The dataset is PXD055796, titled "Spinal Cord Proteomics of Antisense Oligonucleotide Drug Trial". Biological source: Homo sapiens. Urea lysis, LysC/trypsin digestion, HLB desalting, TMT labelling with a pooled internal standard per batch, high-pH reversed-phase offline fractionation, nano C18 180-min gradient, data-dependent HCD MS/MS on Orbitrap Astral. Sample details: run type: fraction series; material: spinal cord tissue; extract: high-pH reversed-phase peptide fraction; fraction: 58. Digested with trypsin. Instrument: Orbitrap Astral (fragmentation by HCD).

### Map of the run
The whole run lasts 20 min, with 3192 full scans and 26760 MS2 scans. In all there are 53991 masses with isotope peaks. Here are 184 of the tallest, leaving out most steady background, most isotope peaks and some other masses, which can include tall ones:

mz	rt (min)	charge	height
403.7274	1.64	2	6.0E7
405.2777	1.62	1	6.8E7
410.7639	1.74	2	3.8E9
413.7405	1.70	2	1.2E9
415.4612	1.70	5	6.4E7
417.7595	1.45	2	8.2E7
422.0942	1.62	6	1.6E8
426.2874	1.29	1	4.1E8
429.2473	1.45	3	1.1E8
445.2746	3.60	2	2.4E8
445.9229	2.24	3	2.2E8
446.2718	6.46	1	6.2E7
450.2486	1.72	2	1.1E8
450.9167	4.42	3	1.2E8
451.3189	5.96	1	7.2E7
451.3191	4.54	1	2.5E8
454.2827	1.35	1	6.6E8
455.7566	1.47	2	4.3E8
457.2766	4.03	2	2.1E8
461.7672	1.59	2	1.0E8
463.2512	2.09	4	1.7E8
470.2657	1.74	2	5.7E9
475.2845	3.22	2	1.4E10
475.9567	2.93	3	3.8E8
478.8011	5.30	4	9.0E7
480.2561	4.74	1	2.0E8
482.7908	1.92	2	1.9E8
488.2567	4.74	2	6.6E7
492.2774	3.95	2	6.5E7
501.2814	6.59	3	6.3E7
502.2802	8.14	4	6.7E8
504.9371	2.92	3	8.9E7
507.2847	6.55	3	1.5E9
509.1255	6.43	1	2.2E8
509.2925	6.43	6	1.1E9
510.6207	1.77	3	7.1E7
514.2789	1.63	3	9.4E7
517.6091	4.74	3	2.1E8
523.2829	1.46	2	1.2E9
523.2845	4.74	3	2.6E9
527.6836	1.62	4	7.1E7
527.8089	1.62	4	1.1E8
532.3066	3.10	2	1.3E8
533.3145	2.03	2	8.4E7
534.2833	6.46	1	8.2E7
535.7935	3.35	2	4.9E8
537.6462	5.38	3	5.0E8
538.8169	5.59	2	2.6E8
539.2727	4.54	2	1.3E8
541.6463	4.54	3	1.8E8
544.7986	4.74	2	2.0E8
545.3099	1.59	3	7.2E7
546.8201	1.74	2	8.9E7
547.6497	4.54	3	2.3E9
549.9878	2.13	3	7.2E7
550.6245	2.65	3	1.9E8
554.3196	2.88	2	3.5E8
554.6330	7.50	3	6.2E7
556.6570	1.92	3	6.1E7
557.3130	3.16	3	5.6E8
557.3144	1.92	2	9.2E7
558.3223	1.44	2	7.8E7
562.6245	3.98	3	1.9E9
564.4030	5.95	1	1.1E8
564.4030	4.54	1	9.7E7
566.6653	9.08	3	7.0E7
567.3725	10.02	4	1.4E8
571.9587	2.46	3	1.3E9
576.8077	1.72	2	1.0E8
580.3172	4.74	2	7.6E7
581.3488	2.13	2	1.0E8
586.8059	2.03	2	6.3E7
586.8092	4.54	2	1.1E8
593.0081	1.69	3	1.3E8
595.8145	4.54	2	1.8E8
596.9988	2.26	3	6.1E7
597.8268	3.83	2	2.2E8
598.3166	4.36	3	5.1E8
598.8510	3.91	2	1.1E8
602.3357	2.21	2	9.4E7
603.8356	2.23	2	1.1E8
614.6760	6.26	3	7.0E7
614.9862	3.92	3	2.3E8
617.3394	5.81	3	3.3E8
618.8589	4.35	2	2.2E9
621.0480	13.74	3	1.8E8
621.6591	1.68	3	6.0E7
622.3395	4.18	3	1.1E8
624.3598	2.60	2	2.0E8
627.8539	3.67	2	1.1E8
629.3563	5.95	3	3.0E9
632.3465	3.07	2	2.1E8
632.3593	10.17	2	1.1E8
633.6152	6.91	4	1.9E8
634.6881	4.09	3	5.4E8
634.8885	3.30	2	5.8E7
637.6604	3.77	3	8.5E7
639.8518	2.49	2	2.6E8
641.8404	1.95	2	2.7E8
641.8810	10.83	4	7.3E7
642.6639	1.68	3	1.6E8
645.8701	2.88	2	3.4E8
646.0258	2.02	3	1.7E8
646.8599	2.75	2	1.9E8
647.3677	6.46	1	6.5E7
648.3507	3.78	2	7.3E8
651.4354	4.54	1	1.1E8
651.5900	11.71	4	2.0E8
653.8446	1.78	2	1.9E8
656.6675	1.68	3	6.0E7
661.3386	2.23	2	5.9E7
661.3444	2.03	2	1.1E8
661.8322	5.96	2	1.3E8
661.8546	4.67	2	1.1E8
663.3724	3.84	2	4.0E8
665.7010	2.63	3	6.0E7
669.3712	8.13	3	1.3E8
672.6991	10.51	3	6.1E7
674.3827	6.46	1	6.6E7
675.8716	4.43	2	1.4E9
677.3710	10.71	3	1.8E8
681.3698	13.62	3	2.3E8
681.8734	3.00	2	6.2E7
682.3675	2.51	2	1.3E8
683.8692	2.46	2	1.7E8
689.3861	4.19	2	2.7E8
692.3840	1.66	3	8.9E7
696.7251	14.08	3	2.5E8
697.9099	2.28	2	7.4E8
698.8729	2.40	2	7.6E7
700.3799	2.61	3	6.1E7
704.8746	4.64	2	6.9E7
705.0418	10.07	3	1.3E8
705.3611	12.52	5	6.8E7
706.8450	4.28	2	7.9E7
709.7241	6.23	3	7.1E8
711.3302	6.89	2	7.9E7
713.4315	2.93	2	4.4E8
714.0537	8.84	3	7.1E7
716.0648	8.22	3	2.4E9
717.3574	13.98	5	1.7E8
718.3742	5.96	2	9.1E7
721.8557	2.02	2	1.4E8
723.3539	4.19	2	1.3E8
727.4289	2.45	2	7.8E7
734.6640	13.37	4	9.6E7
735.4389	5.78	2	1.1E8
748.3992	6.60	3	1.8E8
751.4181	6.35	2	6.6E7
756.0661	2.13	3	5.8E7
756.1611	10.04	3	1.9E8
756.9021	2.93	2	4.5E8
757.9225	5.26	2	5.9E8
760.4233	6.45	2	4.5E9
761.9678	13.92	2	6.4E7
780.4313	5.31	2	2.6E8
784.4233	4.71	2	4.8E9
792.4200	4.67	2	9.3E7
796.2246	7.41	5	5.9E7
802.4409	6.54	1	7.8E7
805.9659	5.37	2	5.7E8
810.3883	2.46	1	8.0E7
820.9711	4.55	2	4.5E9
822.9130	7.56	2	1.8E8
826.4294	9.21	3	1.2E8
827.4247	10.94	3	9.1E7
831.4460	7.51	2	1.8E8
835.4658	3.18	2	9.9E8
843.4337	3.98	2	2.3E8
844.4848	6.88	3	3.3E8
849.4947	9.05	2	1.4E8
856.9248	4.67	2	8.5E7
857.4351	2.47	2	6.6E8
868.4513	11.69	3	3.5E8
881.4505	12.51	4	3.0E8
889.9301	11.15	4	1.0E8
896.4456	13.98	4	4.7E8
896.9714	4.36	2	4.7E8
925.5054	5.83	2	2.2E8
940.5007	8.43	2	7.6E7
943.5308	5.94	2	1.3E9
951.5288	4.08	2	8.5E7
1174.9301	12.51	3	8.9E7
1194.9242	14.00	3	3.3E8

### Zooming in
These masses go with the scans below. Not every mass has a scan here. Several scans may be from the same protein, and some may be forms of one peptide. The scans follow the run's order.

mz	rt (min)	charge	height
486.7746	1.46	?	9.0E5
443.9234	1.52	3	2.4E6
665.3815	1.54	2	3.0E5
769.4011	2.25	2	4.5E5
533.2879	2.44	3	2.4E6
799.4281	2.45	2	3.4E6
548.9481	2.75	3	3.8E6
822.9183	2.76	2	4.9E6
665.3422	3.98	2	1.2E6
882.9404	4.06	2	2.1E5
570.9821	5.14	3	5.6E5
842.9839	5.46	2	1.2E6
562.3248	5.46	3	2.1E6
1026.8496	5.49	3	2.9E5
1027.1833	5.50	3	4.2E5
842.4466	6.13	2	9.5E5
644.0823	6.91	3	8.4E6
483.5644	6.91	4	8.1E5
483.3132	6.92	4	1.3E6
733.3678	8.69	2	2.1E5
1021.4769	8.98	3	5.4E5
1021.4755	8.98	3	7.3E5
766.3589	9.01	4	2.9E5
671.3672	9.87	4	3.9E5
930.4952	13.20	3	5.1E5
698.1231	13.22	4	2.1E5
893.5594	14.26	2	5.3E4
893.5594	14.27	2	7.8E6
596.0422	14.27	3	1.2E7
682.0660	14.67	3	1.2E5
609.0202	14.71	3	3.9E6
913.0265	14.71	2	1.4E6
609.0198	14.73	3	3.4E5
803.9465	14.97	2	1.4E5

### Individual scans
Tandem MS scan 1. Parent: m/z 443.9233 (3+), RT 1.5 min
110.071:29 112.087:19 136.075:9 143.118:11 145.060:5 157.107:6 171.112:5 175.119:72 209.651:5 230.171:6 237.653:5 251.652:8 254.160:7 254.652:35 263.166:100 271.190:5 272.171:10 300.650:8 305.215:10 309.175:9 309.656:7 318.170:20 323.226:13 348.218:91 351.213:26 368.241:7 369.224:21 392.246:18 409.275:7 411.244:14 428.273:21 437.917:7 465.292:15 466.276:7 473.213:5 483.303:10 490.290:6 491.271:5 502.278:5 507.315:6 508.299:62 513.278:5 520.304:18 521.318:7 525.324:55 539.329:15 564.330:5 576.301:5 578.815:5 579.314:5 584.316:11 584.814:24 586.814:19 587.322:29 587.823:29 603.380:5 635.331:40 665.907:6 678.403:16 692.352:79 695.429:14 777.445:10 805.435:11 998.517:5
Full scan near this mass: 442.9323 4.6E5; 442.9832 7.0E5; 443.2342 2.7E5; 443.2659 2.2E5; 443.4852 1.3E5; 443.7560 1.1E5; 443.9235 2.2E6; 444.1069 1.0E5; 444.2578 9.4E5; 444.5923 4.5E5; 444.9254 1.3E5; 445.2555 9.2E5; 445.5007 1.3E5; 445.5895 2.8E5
Assigned peaks:
ion	m/z
y1+ +R	175.119
y3+ +PR	428.273
y4+ +P	525.324
y4++	263.166
y6+ +GL	695.429
y6++	348.218
b1+ +(tmtpro)-S	392.246
b2+ +Q	520.304
b3+ +D	635.331
b4+ +G	692.352
b5+ +L	805.435
y1-H2O+	157.107
y3-NH3+	411.244
y4-H2O+	507.315
y4-NH3+	508.299
y4-NH3++	254.652
y6-NH3+	678.403
a5+	777.445
p-H2O+++	437.917
int GL-CO	143.118
int GL	171.112
int PR	254.160
int PPR	351.213
Imm-R-NH3	112.087
intact tag	305.215
Rank 1: (tmtpro)-SQDGLPPRR (0.99)
From: Acyl-coenzyme A thioesterase 9, mitochondrial (ACOT9, Q9Y305)

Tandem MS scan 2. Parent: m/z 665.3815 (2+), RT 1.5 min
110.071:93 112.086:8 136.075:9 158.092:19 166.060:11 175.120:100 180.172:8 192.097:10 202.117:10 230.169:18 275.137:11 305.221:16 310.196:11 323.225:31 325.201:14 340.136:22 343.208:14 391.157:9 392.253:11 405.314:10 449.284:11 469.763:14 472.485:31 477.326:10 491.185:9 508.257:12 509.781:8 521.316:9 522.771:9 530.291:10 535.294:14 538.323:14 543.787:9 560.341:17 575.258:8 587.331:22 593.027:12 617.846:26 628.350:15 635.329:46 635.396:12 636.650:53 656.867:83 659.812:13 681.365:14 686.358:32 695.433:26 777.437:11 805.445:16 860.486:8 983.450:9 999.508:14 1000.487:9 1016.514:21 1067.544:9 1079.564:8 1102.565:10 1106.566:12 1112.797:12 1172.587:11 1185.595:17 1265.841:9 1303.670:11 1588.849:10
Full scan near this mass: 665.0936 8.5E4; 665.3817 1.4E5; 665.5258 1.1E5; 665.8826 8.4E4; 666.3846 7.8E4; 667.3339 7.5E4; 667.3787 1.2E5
The same neutral mass as scan 1, in a different charge state and at about the same time. The peaks in common include that scan's b1+, b3+, b5+, y1+ and y6+.
Assigned peaks:
ion	m/z
y1+ +R	175.120
y6+	695.433
y8++ +QD	469.763
b1+ +(tmtpro)-S	392.253
b3+ +QD	635.329
b5+ +GL	805.445
y1-NH3+	158.092
p-NH3++	656.867
Imm-R-NH3	112.086
Rank 1: (tmtpro)-SQDGLPPRR (0.95)
From: Acyl-coenzyme A thioesterase 9, mitochondrial (ACOT9, Q9Y305)

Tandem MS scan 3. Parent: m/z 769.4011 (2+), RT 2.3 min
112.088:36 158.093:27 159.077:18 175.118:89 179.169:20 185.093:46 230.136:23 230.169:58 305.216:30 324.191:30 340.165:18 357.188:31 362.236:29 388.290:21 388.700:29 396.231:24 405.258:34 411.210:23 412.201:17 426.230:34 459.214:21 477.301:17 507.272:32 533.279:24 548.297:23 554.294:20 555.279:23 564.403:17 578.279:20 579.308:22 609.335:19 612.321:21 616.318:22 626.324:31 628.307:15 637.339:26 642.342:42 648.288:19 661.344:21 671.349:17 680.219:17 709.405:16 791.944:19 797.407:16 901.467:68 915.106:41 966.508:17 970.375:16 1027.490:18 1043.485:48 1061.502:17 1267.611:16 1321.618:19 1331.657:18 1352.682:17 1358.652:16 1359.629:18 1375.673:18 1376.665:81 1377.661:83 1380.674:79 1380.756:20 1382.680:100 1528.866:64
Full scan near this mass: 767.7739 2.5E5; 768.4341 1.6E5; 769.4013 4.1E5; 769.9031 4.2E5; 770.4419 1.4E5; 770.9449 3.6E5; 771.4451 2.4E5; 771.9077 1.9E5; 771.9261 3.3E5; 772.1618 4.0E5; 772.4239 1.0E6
Assigned peaks:
ion	m/z
y1+ +R	175.118
y8+	901.467
y9+ +C(cam)	1061.502
b2+ +(tmtpro)-TA	477.301
b3+ +C(cam)	637.339
y1-NH3+	158.093
y4-NH3+	459.214
y9-H2O+	1043.485
a3+	609.335
Imm-R-NH3	112.088
intact tag	305.216
Rank 1: (tmtpro)-TAC(cam)PSLQEATR (0.90)
From: Kinase non-catalytic C-lobe domain-containing protein 1 (KNDC1, Q76NI1)

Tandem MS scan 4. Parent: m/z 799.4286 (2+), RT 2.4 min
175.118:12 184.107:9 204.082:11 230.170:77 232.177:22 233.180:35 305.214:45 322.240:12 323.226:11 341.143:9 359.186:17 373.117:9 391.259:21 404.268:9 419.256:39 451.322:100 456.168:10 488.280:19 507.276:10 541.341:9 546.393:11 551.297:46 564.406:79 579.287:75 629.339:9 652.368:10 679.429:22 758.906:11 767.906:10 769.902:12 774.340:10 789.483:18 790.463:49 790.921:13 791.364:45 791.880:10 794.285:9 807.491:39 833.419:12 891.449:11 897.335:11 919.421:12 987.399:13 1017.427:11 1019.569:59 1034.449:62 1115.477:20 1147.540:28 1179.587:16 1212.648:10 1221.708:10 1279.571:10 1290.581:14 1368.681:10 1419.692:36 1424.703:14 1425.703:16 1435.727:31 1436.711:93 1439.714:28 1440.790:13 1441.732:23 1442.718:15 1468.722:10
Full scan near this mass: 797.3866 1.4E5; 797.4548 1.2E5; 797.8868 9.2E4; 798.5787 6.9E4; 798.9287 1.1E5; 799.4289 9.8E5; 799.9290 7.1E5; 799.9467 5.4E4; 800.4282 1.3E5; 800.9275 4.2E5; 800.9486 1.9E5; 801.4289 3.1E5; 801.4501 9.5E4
Assigned peaks:
ion	m/z
y1+ +K(tmtpro)	451.322
y2+ +L	564.406
y3+ +D	679.429
y4+ +Q	807.491
y6+ +PD	1019.569
y7+ +C(cam)	1179.587
b1+ +(tmtpro)-N	419.256
b2+ +C(cam)	579.287
b4+ +PD	791.364
b5+ +Q	919.421
b6+ +D	1034.449
b7+ +L	1147.540
y2-H2O+	546.393
y4-H2O+	789.483
y4-NH3+	790.463
b4-NH3+	774.340
b6-NH3+	1017.427
a1+	391.259
a2+	551.297
p-NH3++	790.921
int PDQ	341.143
int C(cam)PD	373.117
int PDQD	456.168
intact tag	305.214
Rank 1: (tmtpro)-NC(cam)PDQDLK(tmtpro) (0.99)
From: Calcium-dependent secretion activator 1 (CADPS, Q9ULU8)

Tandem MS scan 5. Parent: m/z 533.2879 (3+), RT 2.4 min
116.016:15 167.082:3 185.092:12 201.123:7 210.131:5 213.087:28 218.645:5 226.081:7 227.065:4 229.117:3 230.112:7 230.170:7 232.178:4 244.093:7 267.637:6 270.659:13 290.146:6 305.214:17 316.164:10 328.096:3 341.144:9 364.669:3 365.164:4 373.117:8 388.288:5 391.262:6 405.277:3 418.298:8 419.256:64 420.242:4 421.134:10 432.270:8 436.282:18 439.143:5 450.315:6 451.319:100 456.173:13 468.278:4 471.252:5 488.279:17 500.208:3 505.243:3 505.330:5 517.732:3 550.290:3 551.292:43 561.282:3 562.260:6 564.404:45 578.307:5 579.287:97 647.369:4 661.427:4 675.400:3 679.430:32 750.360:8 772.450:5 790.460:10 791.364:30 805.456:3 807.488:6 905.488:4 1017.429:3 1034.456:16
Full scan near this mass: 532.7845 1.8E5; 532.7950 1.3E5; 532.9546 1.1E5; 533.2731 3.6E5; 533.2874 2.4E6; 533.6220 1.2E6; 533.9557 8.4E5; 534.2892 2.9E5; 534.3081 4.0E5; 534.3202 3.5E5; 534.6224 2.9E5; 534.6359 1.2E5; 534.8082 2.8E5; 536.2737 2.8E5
Same neutral mass as scan 4, at another charge and at about the same time. Recurring here: scan 4's b1+, b2+, b4+, b6+, y1+, y2+, y3+ and y4+.
Assigned peaks:
ion	m/z
y1+ +K(tmtpro)	451.319
y2+ +L	564.404
y3+ +D	679.430
y4+ +Q	807.488
b1+ +(tmtpro)-N	419.256
b2+ +C(cam)	579.287
b4+ +PD	791.364
b6+ +QD	1034.456
y4-NH3+	790.460
y5-NH3+	905.488
b2-H2O+	561.282
b2-NH3+	562.260
b6-NH3+	1017.429
a1+	391.262
a2+	551.292
int PD-CO	185.092
int DL-CO	201.123
int PD	213.087
int DL	229.117
int DQ	244.093
int PDQ	341.144
int C(cam)PD	373.117
int PDQD	456.173
intact tag	305.214
Rank 1: (tmtpro)-NC(cam)PDQDLK(tmtpro) (0.99)
From: Calcium-dependent secretion activator 1 (CADPS, Q9ULU8)

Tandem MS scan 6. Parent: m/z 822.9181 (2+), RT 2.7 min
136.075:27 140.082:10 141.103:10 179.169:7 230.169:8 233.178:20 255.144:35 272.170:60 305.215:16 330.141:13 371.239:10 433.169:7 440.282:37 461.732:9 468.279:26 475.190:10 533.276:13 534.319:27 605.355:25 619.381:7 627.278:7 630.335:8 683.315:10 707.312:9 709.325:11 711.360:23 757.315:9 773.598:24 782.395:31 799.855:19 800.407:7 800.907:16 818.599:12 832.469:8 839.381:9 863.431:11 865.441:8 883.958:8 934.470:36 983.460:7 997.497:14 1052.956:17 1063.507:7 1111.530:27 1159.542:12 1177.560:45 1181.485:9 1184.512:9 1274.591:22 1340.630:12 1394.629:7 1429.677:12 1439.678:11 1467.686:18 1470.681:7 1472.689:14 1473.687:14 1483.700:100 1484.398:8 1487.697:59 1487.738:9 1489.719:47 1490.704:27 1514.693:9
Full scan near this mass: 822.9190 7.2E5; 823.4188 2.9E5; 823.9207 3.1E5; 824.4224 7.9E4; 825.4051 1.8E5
Assigned peaks:
ion	m/z
y2+ +PR	272.170
y3+ +V	371.239
y8+	863.431
y9+ +A	934.470
y10+ +E	1063.507
y11+ +N	1177.560
b1+ +(tmtpro)-Y	468.279
b3+ +NE	711.360
b4+ +A	782.395
b7+ +TGG	997.497
b8+ +N	1111.530
b9+ +Y	1274.591
y2-NH3+	255.144
y11-H2O+	1159.542
b5-H2O+	865.441
a1+	440.282
int TGGN	330.141
Imm-Y	136.075
intact tag	305.215
Rank 1: (tmtpro)-YNEATGGNYVPR (0.99)
From: Tubulin beta-4A chain (TUBB4A, P04350)

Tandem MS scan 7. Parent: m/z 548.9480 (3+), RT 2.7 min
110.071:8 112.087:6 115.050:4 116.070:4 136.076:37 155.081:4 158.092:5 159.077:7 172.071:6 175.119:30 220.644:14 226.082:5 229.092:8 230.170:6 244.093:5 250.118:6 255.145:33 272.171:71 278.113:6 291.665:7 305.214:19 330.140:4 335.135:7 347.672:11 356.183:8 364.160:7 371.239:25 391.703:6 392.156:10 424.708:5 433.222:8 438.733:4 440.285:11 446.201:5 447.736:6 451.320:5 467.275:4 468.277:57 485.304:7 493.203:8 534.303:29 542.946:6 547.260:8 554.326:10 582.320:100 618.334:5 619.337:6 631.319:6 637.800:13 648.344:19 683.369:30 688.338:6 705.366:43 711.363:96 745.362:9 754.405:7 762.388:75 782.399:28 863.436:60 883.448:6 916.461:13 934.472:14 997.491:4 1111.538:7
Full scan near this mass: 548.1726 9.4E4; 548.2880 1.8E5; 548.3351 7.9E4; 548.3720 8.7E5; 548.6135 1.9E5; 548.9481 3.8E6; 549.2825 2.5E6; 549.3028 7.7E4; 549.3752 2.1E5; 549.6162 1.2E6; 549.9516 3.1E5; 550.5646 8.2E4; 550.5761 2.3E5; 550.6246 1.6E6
The same neutral mass as scan 6, at another charge and at about the same time. The peaks in common include that scan's b3+, b4+, b7+, b8+, y2+, y3+, y8+ and y9+.
Assigned peaks:
ion	m/z
y1+ +R	175.119
y2+ +P	272.171
y3+ +V	371.239
y4+ +Y	534.303
y5+ +N	648.344
y6+ +G	705.366
y7+ +G	762.388
y8+ +T	863.436
y9+ +A	934.472
b1+ +(tmtpro)-Y	468.277
b2+ +N	582.320
b3+ +E	711.363
b4+ +A	782.399
b5+ +T	883.448
b7+ +GG	997.491
b8+ +N	1111.538
y1-NH3+	158.092
y2-NH3+	255.145
y5-NH3+	631.319
y6-NH3+	688.338
y7-NH3+	745.362
y9-H2O+	916.461
a1+	440.285
a2+	554.326
a3+	683.369
a4+	754.405
p-H2O+++	542.946
int GG	115.050
int TG	159.077
int GN	172.071
int NE-H2O	226.082
int GGN	229.092
int NE	244.093
int NY-CO	250.118
int NY	278.113
int TGGN	330.140
int GNY	335.135
int GGNY	392.156
Imm-R-NH3	112.087
Imm-Y	136.076
intact tag	305.214
Rank 1: (tmtpro)-YNEATGGNYVPR (0.99)
From: Tubulin beta-4A chain (TUBB4A, P04350)

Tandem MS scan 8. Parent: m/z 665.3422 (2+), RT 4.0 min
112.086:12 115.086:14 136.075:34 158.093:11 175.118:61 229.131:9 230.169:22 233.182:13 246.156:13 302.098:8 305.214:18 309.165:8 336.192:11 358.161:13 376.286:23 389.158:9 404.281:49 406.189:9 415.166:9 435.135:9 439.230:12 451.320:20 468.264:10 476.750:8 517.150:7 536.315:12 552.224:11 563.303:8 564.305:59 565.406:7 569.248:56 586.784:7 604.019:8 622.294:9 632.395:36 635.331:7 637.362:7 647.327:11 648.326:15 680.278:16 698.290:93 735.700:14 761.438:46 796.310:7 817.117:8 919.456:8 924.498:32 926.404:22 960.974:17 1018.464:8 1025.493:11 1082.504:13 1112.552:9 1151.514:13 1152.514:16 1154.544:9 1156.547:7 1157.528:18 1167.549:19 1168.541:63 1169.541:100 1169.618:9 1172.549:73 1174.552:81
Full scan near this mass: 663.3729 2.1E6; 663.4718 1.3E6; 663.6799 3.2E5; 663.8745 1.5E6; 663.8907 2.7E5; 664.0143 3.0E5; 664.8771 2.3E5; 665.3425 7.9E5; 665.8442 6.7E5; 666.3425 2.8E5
Assigned peaks:
ion	m/z
y1+ +R	175.118
y2+ +A	246.156
y3+ +C(cam)	406.189
y4+ +Y	569.248
y5+ +E	698.290
y7+ +LD	926.404
b1+ +(tmtpro)-V	404.281
b3+ +LD	632.395
b4+ +E	761.438
b5+ +Y	924.498
y1-NH3+	158.093
y2-NH3+	229.131
y3-NH3+	389.158
y4-NH3+	552.224
y5-H2O+	680.278
a1+	376.286
int LDE	358.161
Imm-R-NH3	112.086
Imm-Y	136.075
intact tag	305.214
Rank 1: (tmtpro)-VLDEYC(cam)AR (0.99)
From: Calcium-dependent secretion activator 1 (CADPS, Q9ULU8) (or a close relative)

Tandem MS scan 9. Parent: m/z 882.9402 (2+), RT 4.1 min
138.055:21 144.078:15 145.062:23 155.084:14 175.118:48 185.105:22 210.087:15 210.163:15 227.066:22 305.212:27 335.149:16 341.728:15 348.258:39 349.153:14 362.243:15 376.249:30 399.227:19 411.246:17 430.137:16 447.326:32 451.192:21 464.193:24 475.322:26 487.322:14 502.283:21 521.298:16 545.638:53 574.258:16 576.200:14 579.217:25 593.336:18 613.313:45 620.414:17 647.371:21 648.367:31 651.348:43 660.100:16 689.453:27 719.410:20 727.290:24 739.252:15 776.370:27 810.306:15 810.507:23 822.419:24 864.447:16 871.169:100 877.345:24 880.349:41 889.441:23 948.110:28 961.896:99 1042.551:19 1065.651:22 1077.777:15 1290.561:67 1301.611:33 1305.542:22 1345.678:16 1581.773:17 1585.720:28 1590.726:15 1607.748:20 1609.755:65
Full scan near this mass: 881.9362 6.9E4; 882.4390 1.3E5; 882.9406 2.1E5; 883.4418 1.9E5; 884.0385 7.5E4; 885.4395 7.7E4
Assigned peaks:
ion	m/z
y1+ +R	175.118
y2+ +C(cam)	335.149
y3+ +E	464.193
y4+ +D	579.217
b1+ +(tmtpro)-A	376.249
b2+ +V	475.322
b4+ +IT	689.453
b8++	593.336
a1+	348.258
a2+	447.326
intact tag	305.212
Rank 1: (tmtpro)-AVITPHDFDEC(cam)R as its M+1 isotope (0.98)
From: Ceramide transfer protein (CERT1, Q9Y5P4)

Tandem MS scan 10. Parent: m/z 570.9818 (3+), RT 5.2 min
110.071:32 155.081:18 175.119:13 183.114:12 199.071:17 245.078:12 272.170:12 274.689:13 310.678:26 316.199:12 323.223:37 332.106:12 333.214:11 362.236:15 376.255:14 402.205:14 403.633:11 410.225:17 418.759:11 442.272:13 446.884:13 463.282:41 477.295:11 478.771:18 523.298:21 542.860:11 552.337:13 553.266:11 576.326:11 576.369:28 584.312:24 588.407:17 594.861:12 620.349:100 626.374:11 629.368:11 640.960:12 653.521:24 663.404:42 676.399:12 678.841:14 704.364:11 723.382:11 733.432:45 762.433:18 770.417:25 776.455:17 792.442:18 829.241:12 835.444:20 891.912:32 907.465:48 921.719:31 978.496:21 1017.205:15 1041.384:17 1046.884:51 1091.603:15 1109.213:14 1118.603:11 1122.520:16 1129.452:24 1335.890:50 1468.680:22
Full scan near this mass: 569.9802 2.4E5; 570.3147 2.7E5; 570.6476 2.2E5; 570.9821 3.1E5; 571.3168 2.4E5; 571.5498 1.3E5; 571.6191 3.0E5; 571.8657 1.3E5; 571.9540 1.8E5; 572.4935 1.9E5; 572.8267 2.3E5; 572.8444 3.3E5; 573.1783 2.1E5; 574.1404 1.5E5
Assigned peaks:
ion	m/z
y1+ +R	175.119
y2+ +P	272.170
y5+ +PGP	523.298
y6+ +P	620.349
y6++	310.678
y7+ +L	733.432
b1+ +(tmtpro)-G	362.236
b2+ +T	463.282
b3+ +I	576.369
b4+ +S	663.404
b5+ +E	792.442
b6+ +D	907.465
b7+ +A	978.496
b8+ +L	1091.603
int SED	332.106
Rank 1: (tmtpro)-GTISEDALPPGPPR (0.99)
From: Signal-induced proliferation-associated protein 1 (SIPA1, Q96FS4)

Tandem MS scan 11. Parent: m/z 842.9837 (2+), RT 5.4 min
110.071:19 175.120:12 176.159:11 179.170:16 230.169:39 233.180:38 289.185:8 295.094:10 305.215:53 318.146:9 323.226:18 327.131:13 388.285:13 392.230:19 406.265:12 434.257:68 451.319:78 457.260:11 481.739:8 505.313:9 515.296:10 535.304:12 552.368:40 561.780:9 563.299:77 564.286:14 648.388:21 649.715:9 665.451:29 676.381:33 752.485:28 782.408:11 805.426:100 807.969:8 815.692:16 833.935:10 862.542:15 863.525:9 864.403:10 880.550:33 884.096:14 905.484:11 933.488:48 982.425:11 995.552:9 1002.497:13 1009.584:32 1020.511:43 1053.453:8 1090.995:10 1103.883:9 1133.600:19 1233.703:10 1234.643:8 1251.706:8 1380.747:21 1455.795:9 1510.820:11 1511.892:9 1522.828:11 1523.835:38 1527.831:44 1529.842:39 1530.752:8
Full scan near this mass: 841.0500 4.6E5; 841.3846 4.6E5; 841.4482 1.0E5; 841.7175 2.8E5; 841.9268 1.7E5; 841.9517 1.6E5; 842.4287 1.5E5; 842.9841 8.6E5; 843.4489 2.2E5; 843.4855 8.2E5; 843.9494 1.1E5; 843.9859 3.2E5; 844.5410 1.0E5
Assigned peaks:
ion	m/z
y1+ +K(tmtpro)	451.319
y2+ +T	552.368
y3+ +L	665.451
y4+ +S	752.485
y5+ +Q	880.550
y6+ +E	1009.584
y8+ +EI	1251.706
b1+ +(tmtpro)-E	434.257
b2+ +E	563.299
b3+ +I	676.381
b4+ +E	805.426
b5+ +Q	933.488
b6+ +S	1020.511
b7+ +L	1133.600
b8+ +T	1234.643
y5-H2O+	862.542
y5-NH3+	863.525
y8-H2O+	1233.703
b6-H2O+	1002.497
a1+	406.265
a2+	535.304
a3+	648.388
a5+	905.484
intact tag	305.215
Rank 1: (tmtpro)-EEIEQSLTK(tmtpro) (0.99)
From: E3 ubiquitin/ISG15 ligase TRIM25 (TRIM25, Q14258)

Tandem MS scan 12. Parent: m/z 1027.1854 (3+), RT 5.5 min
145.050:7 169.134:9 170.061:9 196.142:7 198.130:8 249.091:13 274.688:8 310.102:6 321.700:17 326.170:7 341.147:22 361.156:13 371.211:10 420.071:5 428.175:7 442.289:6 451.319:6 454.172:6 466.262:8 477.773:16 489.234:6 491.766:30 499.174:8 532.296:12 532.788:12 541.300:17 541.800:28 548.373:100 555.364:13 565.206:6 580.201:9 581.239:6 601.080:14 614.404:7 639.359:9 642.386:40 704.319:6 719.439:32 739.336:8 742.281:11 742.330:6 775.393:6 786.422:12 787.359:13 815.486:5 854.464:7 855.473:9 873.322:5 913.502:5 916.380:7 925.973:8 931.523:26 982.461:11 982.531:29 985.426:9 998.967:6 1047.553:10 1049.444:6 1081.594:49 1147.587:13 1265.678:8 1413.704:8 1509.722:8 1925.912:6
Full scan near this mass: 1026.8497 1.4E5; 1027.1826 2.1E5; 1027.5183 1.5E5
Assigned peaks:
ion	m/z
y1+ +K(tmtpro)	451.319
y2+ +P	548.373
y2++	274.688
y4+ +GN	719.439
y6+ +PD	931.523
y6++	466.262
y8+ +TD	1147.587
y12+	1509.722
b2+ +(tmtpro)-HI	555.364
b3+ +S	642.386
b3++	321.700
b5+ +PD	854.464
b6+ +Q	982.531
b6++	491.766
b7+ +V	1081.594
b7++	541.300
b9++ +PV	639.359
y6-H2O+	913.502
b7-H2O++	532.296
b7-NH3++	532.788
a3+	614.404
int TM(ox)	249.091
int PVE	326.170
int PDQ	341.147
int SPDQ	428.175
int PVEY	489.234
b7++ M+1	541.800
b5+ M+1	855.473
Rank 1: (tmtpro)-HISPDQVPVEYGGTM(ox)TDPDGNPK(tmtpro) as its M+1 isotope (0.98)
From: SEC14-like protein 2 (SEC14L2, O76054)

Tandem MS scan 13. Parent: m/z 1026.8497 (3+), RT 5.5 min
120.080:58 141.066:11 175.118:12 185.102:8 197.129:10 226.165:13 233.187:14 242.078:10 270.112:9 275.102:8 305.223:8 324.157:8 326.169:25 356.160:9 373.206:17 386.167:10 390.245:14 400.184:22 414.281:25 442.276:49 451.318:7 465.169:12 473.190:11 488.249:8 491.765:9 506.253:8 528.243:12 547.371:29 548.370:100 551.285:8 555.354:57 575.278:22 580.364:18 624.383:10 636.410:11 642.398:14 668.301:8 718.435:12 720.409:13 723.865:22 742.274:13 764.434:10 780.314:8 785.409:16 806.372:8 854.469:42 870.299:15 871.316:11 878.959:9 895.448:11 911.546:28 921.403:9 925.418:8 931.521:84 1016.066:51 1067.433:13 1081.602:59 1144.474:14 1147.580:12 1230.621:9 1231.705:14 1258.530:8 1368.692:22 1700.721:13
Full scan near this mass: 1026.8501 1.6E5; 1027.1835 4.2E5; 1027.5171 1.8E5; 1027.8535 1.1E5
Assigned peaks:
ion	m/z
y1+ +K(tmtpro)	451.318
y1++	226.165
y2+ +P	548.370
y6+	931.521
y8+ +TD	1147.580
b1+ +(tmtpro)-H	442.276
b2+ +I	555.354
b3+ +S	642.398
b5+ +PD	854.469
b6++ +Q	491.765
b7+ +V	1081.602
b11++	785.409
y9-CH4SO+	1230.621
b3-H2O+	624.383
a1+	414.281
int VP	197.129
int PVE	326.169
Rank 1: (tmtpro)-HISPDQVPVEYGGTM(ox)TDPDGNPK(tmtpro) (0.99)
From: SEC14-like protein 2 (SEC14L2, O76054)

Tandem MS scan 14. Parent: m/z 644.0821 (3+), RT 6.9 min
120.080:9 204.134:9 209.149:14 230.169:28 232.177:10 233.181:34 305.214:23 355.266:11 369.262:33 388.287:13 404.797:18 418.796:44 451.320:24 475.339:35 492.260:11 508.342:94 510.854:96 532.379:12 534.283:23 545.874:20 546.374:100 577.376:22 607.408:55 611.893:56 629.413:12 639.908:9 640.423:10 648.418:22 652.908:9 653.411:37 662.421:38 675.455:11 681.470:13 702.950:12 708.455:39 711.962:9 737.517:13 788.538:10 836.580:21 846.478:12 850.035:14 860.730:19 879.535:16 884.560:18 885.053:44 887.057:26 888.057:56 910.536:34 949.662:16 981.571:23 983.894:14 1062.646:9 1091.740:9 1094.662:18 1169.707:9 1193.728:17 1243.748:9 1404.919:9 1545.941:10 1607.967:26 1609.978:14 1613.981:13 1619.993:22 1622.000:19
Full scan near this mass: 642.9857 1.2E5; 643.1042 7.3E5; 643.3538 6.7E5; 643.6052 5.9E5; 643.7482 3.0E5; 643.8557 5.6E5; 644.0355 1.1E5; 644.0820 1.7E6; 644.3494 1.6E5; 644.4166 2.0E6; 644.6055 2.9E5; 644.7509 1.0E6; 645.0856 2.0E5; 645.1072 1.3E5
Assigned peaks:
ion	m/z
y1+ +K(tmtpro)	451.320
y2+ +G	508.342
y3+ +V	607.408
y4+ +T	708.455
y6+ +AM	910.536
y7+ +A	981.571
y8+ +I	1094.662
y9+ +V	1193.728
b1+ +(tmtpro)-K(tmtpro)	737.517
b1++	369.262
b2+ +V	836.580
b2++	418.796
b3+ +I	949.662
b3++	475.339
b4++ +A	510.854
b5+ +A	1091.740
b5++	546.374
b6++ +M	611.893
b7++ +T	662.421
b8++ +V	711.962
b7-H2O++	653.411
b8-H2O++	702.950
intact tag	305.214
Rank 1: (tmtpro)-K(tmtpro)VIAAMTVGK(tmtpro) (0.99)
From: AP-2 complex subunit beta (AP2B1, P63010)

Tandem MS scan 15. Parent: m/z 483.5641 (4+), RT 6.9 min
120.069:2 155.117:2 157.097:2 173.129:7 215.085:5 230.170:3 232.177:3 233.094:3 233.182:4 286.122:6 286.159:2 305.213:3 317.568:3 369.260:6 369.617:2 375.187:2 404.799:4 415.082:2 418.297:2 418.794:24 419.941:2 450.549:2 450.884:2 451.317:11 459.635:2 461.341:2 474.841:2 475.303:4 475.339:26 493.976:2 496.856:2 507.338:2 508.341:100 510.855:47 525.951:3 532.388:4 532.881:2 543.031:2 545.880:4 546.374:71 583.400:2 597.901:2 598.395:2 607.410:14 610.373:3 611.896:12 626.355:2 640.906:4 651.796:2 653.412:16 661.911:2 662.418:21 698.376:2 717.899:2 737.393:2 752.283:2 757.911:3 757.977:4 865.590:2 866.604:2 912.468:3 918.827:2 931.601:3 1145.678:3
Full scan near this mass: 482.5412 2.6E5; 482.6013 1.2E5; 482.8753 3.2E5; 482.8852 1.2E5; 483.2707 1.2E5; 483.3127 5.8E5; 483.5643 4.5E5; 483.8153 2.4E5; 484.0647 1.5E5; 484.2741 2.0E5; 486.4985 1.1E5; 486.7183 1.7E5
Assigned peaks:
ion	m/z
y1+ +K(tmtpro)	451.317
y2+ +G	508.341
y3+ +V	607.410
b1++ +(tmtpro)-K(tmtpro)	369.260
b2++ +V	418.794
b3++ +I	475.339
b4++ +A	510.855
b5++ +A	546.374
b6++ +M	611.896
b7++ +T	662.418
b7-H2O++	653.412
int VG	157.097
int MT-H2O	215.085
int MT	233.094
intact tag	305.213
Rank 1: (tmtpro)-K(tmtpro)VIAAMTVGK(tmtpro) as its M+1 isotope (0.99)
From: AP-2 complex subunit beta (AP2B1, P63010)

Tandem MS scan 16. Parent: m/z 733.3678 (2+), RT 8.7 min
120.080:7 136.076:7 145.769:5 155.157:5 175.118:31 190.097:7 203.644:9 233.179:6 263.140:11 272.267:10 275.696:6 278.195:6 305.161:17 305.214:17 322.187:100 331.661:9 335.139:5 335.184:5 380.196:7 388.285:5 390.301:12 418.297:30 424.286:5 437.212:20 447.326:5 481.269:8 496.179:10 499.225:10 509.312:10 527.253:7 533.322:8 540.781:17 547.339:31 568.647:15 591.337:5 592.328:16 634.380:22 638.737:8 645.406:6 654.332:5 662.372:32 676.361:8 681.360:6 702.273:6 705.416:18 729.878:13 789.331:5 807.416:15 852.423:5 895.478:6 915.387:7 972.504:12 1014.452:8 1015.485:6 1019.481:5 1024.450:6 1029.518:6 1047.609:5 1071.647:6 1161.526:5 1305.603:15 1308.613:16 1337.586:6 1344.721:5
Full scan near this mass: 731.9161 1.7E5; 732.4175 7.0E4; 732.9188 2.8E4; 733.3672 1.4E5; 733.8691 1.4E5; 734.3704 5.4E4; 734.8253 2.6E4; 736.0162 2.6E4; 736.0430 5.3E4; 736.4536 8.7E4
Assigned peaks:
ion	m/z
y1+ +R	175.118
y2+ +F	322.187
y3+ +D	437.212
y8+	1014.452
b2+ +(tmtpro)-FG	509.312
b6+	1029.518
y2-NH3+	305.161
y8-NH3++	499.225
a1+	424.286
Imm-F	120.080
Imm-Y	136.076
intact tag	305.214
Rank 1: (tmtpro)-FGEYVEDFR (0.98)
From: GRAM domain-containing protein 4 (GRAMD4, Q6IC98)

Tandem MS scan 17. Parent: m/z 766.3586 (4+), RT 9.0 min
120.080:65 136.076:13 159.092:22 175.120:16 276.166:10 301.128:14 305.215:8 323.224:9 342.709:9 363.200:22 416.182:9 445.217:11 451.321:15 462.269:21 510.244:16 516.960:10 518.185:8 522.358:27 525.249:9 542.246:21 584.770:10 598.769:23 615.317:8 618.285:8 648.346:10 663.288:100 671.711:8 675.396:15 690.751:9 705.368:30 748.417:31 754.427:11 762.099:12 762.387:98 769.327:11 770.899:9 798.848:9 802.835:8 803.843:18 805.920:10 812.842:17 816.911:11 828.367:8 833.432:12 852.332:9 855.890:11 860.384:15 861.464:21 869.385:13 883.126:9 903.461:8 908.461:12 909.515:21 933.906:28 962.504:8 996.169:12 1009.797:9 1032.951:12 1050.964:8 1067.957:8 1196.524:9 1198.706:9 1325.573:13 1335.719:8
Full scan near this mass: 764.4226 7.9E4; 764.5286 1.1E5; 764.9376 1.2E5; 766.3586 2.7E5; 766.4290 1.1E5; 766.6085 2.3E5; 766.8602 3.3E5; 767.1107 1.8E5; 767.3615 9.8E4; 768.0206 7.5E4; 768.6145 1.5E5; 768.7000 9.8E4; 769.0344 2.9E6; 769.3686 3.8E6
Assigned peaks:
ion	m/z
y1+ +R	175.120
y2+ +T	276.166
y3+ +S	363.200
y4+ +V	462.269
y5+ +W	648.346
y6+ +G	705.368
y7+ +G	762.387
y8+ +V	861.464
y9+ +T	962.504
b8+	1196.524
b8++	598.769
b9+ +E	1325.573
b9++	663.288
b11++ +PD	769.327
b12++ +S	812.842
b13++ +L	869.385
b14++ +E	933.906
b16++ +FS	1050.964
b12-H2O++	803.843
b13-H2O++	860.384
p-NH3++++	762.099
int GGW	301.128
int PDSLE	542.246
Imm-F	120.080
Imm-Y	136.076
Imm-W	159.092
intact tag	305.215
Rank 1: (tmtpro)-ESGYC(cam)TGHEPDSLEFSTVGGWVSTR (0.99)
From: Alkyldihydroxyacetonephosphate synthase, peroxisomal (AGPS, O00116)

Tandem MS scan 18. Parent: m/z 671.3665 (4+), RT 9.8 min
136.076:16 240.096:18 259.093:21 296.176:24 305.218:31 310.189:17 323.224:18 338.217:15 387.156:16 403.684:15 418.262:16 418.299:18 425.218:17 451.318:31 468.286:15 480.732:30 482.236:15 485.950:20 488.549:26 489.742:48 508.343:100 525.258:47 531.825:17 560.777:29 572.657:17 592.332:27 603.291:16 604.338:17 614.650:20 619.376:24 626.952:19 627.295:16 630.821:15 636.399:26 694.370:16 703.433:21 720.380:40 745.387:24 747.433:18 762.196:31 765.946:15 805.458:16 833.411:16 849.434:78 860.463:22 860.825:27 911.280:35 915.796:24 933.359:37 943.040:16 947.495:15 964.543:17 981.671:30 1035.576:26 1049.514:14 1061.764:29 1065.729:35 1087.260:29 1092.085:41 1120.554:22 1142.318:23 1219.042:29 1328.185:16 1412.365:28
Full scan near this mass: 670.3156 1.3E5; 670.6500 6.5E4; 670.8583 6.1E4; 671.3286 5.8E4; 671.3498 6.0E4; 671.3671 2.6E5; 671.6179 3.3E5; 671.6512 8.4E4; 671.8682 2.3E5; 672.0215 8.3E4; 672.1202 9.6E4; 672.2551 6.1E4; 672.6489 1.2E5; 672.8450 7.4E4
Assigned peaks:
ion	m/z
y1+ +K(tmtpro)	451.318
y2+ +G	508.343
y3+ +Q	636.399
y6+ +EAQ	964.543
y7+ +A	1035.576
b3+ +(tmtpro)-EGT	592.332
b4+ +Q	720.380
b5+ +E	849.434
b7+ +EA	1049.514
b8+ +A	1120.554
y3-NH3+	619.376
y3-NH3++	310.189
y4-NH3+	747.433
y6-NH3+	947.495
Rank 1: (tmtpro)-EGTQEEAASTLLLAEAQQGK(tmtpro) (0.99)
From: GH3 domain-containing protein (GHDC, Q8N2G8)

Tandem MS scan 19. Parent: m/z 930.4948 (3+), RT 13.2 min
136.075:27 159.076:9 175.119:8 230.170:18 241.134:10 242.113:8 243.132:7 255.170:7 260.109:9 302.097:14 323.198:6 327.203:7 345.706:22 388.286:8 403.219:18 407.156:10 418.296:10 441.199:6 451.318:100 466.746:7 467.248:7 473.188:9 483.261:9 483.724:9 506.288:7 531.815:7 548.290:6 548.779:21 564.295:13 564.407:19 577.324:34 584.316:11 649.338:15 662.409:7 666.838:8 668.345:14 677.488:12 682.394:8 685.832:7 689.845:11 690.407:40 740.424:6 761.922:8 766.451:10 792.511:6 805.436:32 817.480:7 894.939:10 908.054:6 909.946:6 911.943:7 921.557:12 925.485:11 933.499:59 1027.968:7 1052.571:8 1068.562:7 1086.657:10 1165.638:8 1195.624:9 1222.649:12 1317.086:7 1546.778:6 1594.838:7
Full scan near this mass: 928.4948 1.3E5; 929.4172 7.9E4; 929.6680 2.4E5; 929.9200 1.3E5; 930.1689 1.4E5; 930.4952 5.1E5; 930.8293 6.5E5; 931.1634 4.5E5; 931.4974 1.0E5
Assigned peaks:
ion	m/z
y1+ +K(tmtpro)	451.318
y2+ +I	564.407
y3+ +L	677.488
y4+ +D	792.511
y5+ +E	921.557
y7+ +ED	1165.638
y8+ +G	1222.649
y12+	1594.838
b2+ +(tmtpro)-SN	506.288
b3+ +A	577.324
b4+ +I	690.407
b5+ +D	805.436
b6+ +Q	933.499
b8+ +YV	1195.624
int TG	159.076
int GED	302.097
int DQY	407.156
int DEDL	473.188
Imm-Y	136.075
Rank 1: (tmtpro)-SNAIDQYVTGTIGEDEDLIK(tmtpro) (0.99)
From: Bifunctional purine biosynthesis protein ATIC (ATIC, P31939)

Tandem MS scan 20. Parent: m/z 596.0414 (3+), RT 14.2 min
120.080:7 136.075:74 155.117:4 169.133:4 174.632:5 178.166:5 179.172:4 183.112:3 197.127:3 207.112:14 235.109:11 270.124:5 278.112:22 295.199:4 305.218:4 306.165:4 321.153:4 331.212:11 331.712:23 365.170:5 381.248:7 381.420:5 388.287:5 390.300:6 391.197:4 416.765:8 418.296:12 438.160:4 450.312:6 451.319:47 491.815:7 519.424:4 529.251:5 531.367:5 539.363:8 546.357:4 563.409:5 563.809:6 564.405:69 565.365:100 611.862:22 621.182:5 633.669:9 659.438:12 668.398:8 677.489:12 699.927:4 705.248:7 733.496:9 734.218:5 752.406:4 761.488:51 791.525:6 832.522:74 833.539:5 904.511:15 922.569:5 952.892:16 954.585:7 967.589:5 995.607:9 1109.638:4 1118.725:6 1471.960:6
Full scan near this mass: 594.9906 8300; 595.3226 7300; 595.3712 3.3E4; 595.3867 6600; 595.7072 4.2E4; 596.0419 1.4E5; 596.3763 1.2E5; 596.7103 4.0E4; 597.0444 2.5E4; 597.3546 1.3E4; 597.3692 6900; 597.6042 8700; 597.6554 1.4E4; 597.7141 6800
Assigned peaks:
ion	m/z
y1+ +K(tmtpro)	451.319
y2+ +I	564.405
y3+ +L	677.489
y4+ +N	791.525
y5+ +Y	954.585
b1+ +(tmtpro)-L	418.296
b2+ +F	565.365
b4+ +PV	761.488
b5+ +A	832.522
b6+ +Y	995.607
b7+ +N	1109.638
a1+	390.300
a4+	733.496
a6+	967.589
int PV-CO	169.133
int PV	197.127
int AY-CO	207.112
int AY	235.109
int YN	278.112
int YNL	391.197
Imm-F	120.080
Imm-Y	136.075
Rank 1: (tmtpro)-LFPVAYNLIK(tmtpro) (0.99)
From: SEC14-like protein 2 (SEC14L2, O76054)

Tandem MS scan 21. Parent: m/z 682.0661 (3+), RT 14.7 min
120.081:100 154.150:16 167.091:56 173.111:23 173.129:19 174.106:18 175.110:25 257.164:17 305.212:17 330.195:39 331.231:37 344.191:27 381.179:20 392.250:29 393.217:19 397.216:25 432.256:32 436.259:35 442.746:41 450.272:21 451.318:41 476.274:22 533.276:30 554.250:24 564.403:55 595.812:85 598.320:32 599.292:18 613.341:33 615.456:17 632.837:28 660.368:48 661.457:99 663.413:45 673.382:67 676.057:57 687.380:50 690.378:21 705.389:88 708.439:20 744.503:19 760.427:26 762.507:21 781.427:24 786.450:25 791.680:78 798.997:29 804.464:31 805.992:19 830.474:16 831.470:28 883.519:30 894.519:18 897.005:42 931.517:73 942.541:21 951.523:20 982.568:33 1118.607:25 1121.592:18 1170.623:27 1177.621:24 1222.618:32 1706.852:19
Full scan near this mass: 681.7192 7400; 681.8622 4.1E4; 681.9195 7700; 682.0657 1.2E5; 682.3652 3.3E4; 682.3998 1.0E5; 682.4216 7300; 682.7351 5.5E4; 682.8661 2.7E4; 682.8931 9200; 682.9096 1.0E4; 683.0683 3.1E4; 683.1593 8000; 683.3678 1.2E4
Assigned peaks:
ion	m/z
y1+ +K(tmtpro)	451.318
y2+ +L	564.403
y3+ +P	661.457
y3++	331.231
y4+ +T	762.507
b1+ +(tmtpro)-M	436.259
b4+ +APT	705.389
b5+ +V	804.464
b6+ +F	951.523
y4-H2O+	744.503
b4-H2O+	687.380
b5-H2O+	786.450
p-H2O+++	676.057
Imm-F	120.081
intact tag	305.212
Rank 1: (tmtpro)-MAPTVFLSMTPLK(tmtpro) (0.99)
From: Sideroflexin-4 (SFXN4, Q6P4A7)

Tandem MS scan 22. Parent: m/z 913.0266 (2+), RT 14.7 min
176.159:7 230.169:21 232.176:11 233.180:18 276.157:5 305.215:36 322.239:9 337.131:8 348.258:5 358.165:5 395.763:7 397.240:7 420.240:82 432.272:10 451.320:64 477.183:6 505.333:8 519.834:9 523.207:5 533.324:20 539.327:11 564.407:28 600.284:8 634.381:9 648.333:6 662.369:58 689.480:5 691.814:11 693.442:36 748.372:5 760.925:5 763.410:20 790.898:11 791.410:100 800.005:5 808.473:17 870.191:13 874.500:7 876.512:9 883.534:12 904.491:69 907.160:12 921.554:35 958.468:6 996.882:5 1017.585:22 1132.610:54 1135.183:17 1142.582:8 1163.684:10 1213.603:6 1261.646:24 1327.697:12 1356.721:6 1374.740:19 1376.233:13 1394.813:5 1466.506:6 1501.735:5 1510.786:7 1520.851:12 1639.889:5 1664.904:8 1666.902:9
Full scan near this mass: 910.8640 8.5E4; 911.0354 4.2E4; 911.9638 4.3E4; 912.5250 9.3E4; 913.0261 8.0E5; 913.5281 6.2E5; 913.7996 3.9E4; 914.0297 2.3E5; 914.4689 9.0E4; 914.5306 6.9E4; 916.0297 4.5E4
Assigned peaks:
ion	m/z
y1+ +K(tmtpro)	451.320
y2+ +L	564.407
y3+ +E	693.442
y4+ +D	808.473
y5+ +I	921.554
y7+ +EI	1163.684
b1+ +(tmtpro)-D	420.240
b2+ +I	533.324
b3+ +E	662.369
b4+ +E	791.410
b5+ +I	904.491
b6+ +I	1017.585
b7+ +D	1132.610
b8+ +E	1261.646
b9+ +L	1374.740
b9-H2O+	1356.721
a2+	505.333
a3+	634.381
a4+	763.410
intact tag	305.215
Rank 1: (tmtpro)-DIEEIIDELK(tmtpro) (0.99)
From: NADH dehydrogenase [ubiquinone] flavoprotein 2, mitochondrial (NDUFV2, P19404)

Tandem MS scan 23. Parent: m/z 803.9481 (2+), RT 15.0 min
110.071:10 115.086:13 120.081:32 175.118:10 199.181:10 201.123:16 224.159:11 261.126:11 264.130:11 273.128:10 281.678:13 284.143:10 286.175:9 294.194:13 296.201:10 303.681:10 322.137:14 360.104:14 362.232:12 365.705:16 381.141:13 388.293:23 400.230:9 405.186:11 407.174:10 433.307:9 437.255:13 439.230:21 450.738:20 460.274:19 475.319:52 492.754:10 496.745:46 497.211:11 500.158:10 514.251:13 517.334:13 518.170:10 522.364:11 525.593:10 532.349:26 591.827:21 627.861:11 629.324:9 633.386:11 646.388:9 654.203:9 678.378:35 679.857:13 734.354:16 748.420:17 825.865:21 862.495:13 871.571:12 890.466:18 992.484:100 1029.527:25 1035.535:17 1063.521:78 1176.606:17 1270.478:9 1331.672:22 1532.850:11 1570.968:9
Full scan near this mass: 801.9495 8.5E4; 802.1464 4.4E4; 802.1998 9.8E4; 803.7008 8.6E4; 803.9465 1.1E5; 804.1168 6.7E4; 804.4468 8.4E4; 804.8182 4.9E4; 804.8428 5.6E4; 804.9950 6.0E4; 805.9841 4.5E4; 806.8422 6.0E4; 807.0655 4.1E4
Assigned peaks:
ion	m/z
b1+ +(tmtpro)-G	362.232
b2+ +L	475.319
b3+ +G	532.349
b4+ +T	633.386
b5+ +D	748.420
b7+ +ED	992.484
b8+ +A	1063.521
b9+ +I	1176.606
int DED	360.104
Rank 1: (tmtpro)-GLGTDEDAIISVL (0.99)
From: Annexin A4 (ANXA4, P09525)

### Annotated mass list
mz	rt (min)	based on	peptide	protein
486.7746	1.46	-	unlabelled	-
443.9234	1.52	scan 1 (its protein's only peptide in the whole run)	(tmtpro)-SQDGLPPRR	ACOT9 (rests on one peptide)
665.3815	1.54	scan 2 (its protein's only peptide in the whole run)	(tmtpro)-SQDGLPPRR	ACOT9 (rests on one peptide)
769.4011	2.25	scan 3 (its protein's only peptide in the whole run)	(tmtpro)-TAC(cam)PSLQEATR	KNDC1 (rests on one peptide)
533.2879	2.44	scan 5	(tmtpro)-NC(cam)PDQDLK(tmtpro)	CADPS
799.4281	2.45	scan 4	(tmtpro)-NC(cam)PDQDLK(tmtpro)	CADPS
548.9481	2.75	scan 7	(tmtpro)-YNEATGGNYVPR	TUBB4A
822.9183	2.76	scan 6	(tmtpro)-YNEATGGNYVPR	TUBB4A
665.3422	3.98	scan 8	(tmtpro)-VLDEYC(cam)AR	CADPS (or a close relative)
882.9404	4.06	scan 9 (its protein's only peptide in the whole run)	(tmtpro)-AVITPHDFDEC(cam)R as its M+1 isotope	CERT1 (rests on one peptide)
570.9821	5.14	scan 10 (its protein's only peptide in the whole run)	(tmtpro)-GTISEDALPPGPPR	SIPA1 (rests on one peptide)
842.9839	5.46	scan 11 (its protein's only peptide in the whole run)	(tmtpro)-EEIEQSLTK(tmtpro)	TRIM25 (rests on one peptide)
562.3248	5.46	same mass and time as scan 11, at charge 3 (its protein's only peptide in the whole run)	(tmtpro)-EEIEQSLTK(tmtpro)	TRIM25 (rests on one peptide)
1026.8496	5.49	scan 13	(tmtpro)-HISPDQVPVEYGGTM(ox)TDPDGNPK(tmtpro)	SEC14L2
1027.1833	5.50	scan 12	(tmtpro)-HISPDQVPVEYGGTM(ox)TDPDGNPK(tmtpro) as its M+1 isotope	SEC14L2
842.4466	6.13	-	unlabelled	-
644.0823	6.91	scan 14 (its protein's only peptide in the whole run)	(tmtpro)-K(tmtpro)VIAAMTVGK(tmtpro)	AP2B1 (rests on one peptide)
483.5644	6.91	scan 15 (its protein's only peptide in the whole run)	(tmtpro)-K(tmtpro)VIAAMTVGK(tmtpro) as its M+1 isotope	AP2B1 (rests on one peptide)
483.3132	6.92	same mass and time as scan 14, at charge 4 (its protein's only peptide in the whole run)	(tmtpro)-K(tmtpro)VIAAMTVGK(tmtpro)	AP2B1 (rests on one peptide)
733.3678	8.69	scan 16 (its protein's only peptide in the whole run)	(tmtpro)-FGEYVEDFR	GRAMD4 (rests on one peptide)
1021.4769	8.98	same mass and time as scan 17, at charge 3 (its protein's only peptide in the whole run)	(tmtpro)-ESGYC(cam)TGHEPDSLEFSTVGGWVSTR	AGPS (rests on one peptide)
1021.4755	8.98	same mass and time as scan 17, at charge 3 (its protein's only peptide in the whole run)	(tmtpro)-ESGYC(cam)TGHEPDSLEFSTVGGWVSTR	AGPS (rests on one peptide)
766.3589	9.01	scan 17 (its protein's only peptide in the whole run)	(tmtpro)-ESGYC(cam)TGHEPDSLEFSTVGGWVSTR	AGPS (rests on one peptide)
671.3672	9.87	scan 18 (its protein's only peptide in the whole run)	(tmtpro)-EGTQEEAASTLLLAEAQQGK(tmtpro)	GHDC (rests on one peptide)
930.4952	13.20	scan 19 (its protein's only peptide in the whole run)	(tmtpro)-SNAIDQYVTGTIGEDEDLIK(tmtpro)	ATIC (rests on one peptide)
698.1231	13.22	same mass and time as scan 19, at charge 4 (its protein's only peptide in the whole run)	(tmtpro)-SNAIDQYVTGTIGEDEDLIK(tmtpro)	ATIC (rests on one peptide)
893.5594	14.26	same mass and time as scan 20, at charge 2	(tmtpro)-LFPVAYNLIK(tmtpro)	SEC14L2
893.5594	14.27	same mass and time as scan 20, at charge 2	(tmtpro)-LFPVAYNLIK(tmtpro)	SEC14L2
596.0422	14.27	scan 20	(tmtpro)-LFPVAYNLIK(tmtpro)	SEC14L2
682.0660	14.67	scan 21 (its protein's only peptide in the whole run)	(tmtpro)-MAPTVFLSMTPLK(tmtpro)	SFXN4 (rests on one peptide)
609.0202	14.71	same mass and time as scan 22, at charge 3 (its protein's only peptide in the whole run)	(tmtpro)-DIEEIIDELK(tmtpro)	NDUFV2 (rests on one peptide)
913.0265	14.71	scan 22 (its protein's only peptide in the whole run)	(tmtpro)-DIEEIIDELK(tmtpro)	NDUFV2 (rests on one peptide)
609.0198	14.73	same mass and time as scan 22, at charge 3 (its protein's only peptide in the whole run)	(tmtpro)-DIEEIIDELK(tmtpro)	NDUFV2 (rests on one peptide)
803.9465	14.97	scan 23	(tmtpro)-GLGTDEDAIISVL	ANXA4

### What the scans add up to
- Scans 4, 5 and 8: 2 peptides of Calcium-dependent secretion activator 1 (CADPS, Q9ULU8). These scans cover residues 502-509 and 711-718 of its 1353 residues. 1 of the peptides could also come from a close relative.
- Scans 12, 13 and 20: 2 peptides of SEC14-like protein 2 (SEC14L2, O76054). These scans cover residues 197-206 and 231-253 of its 403 residues.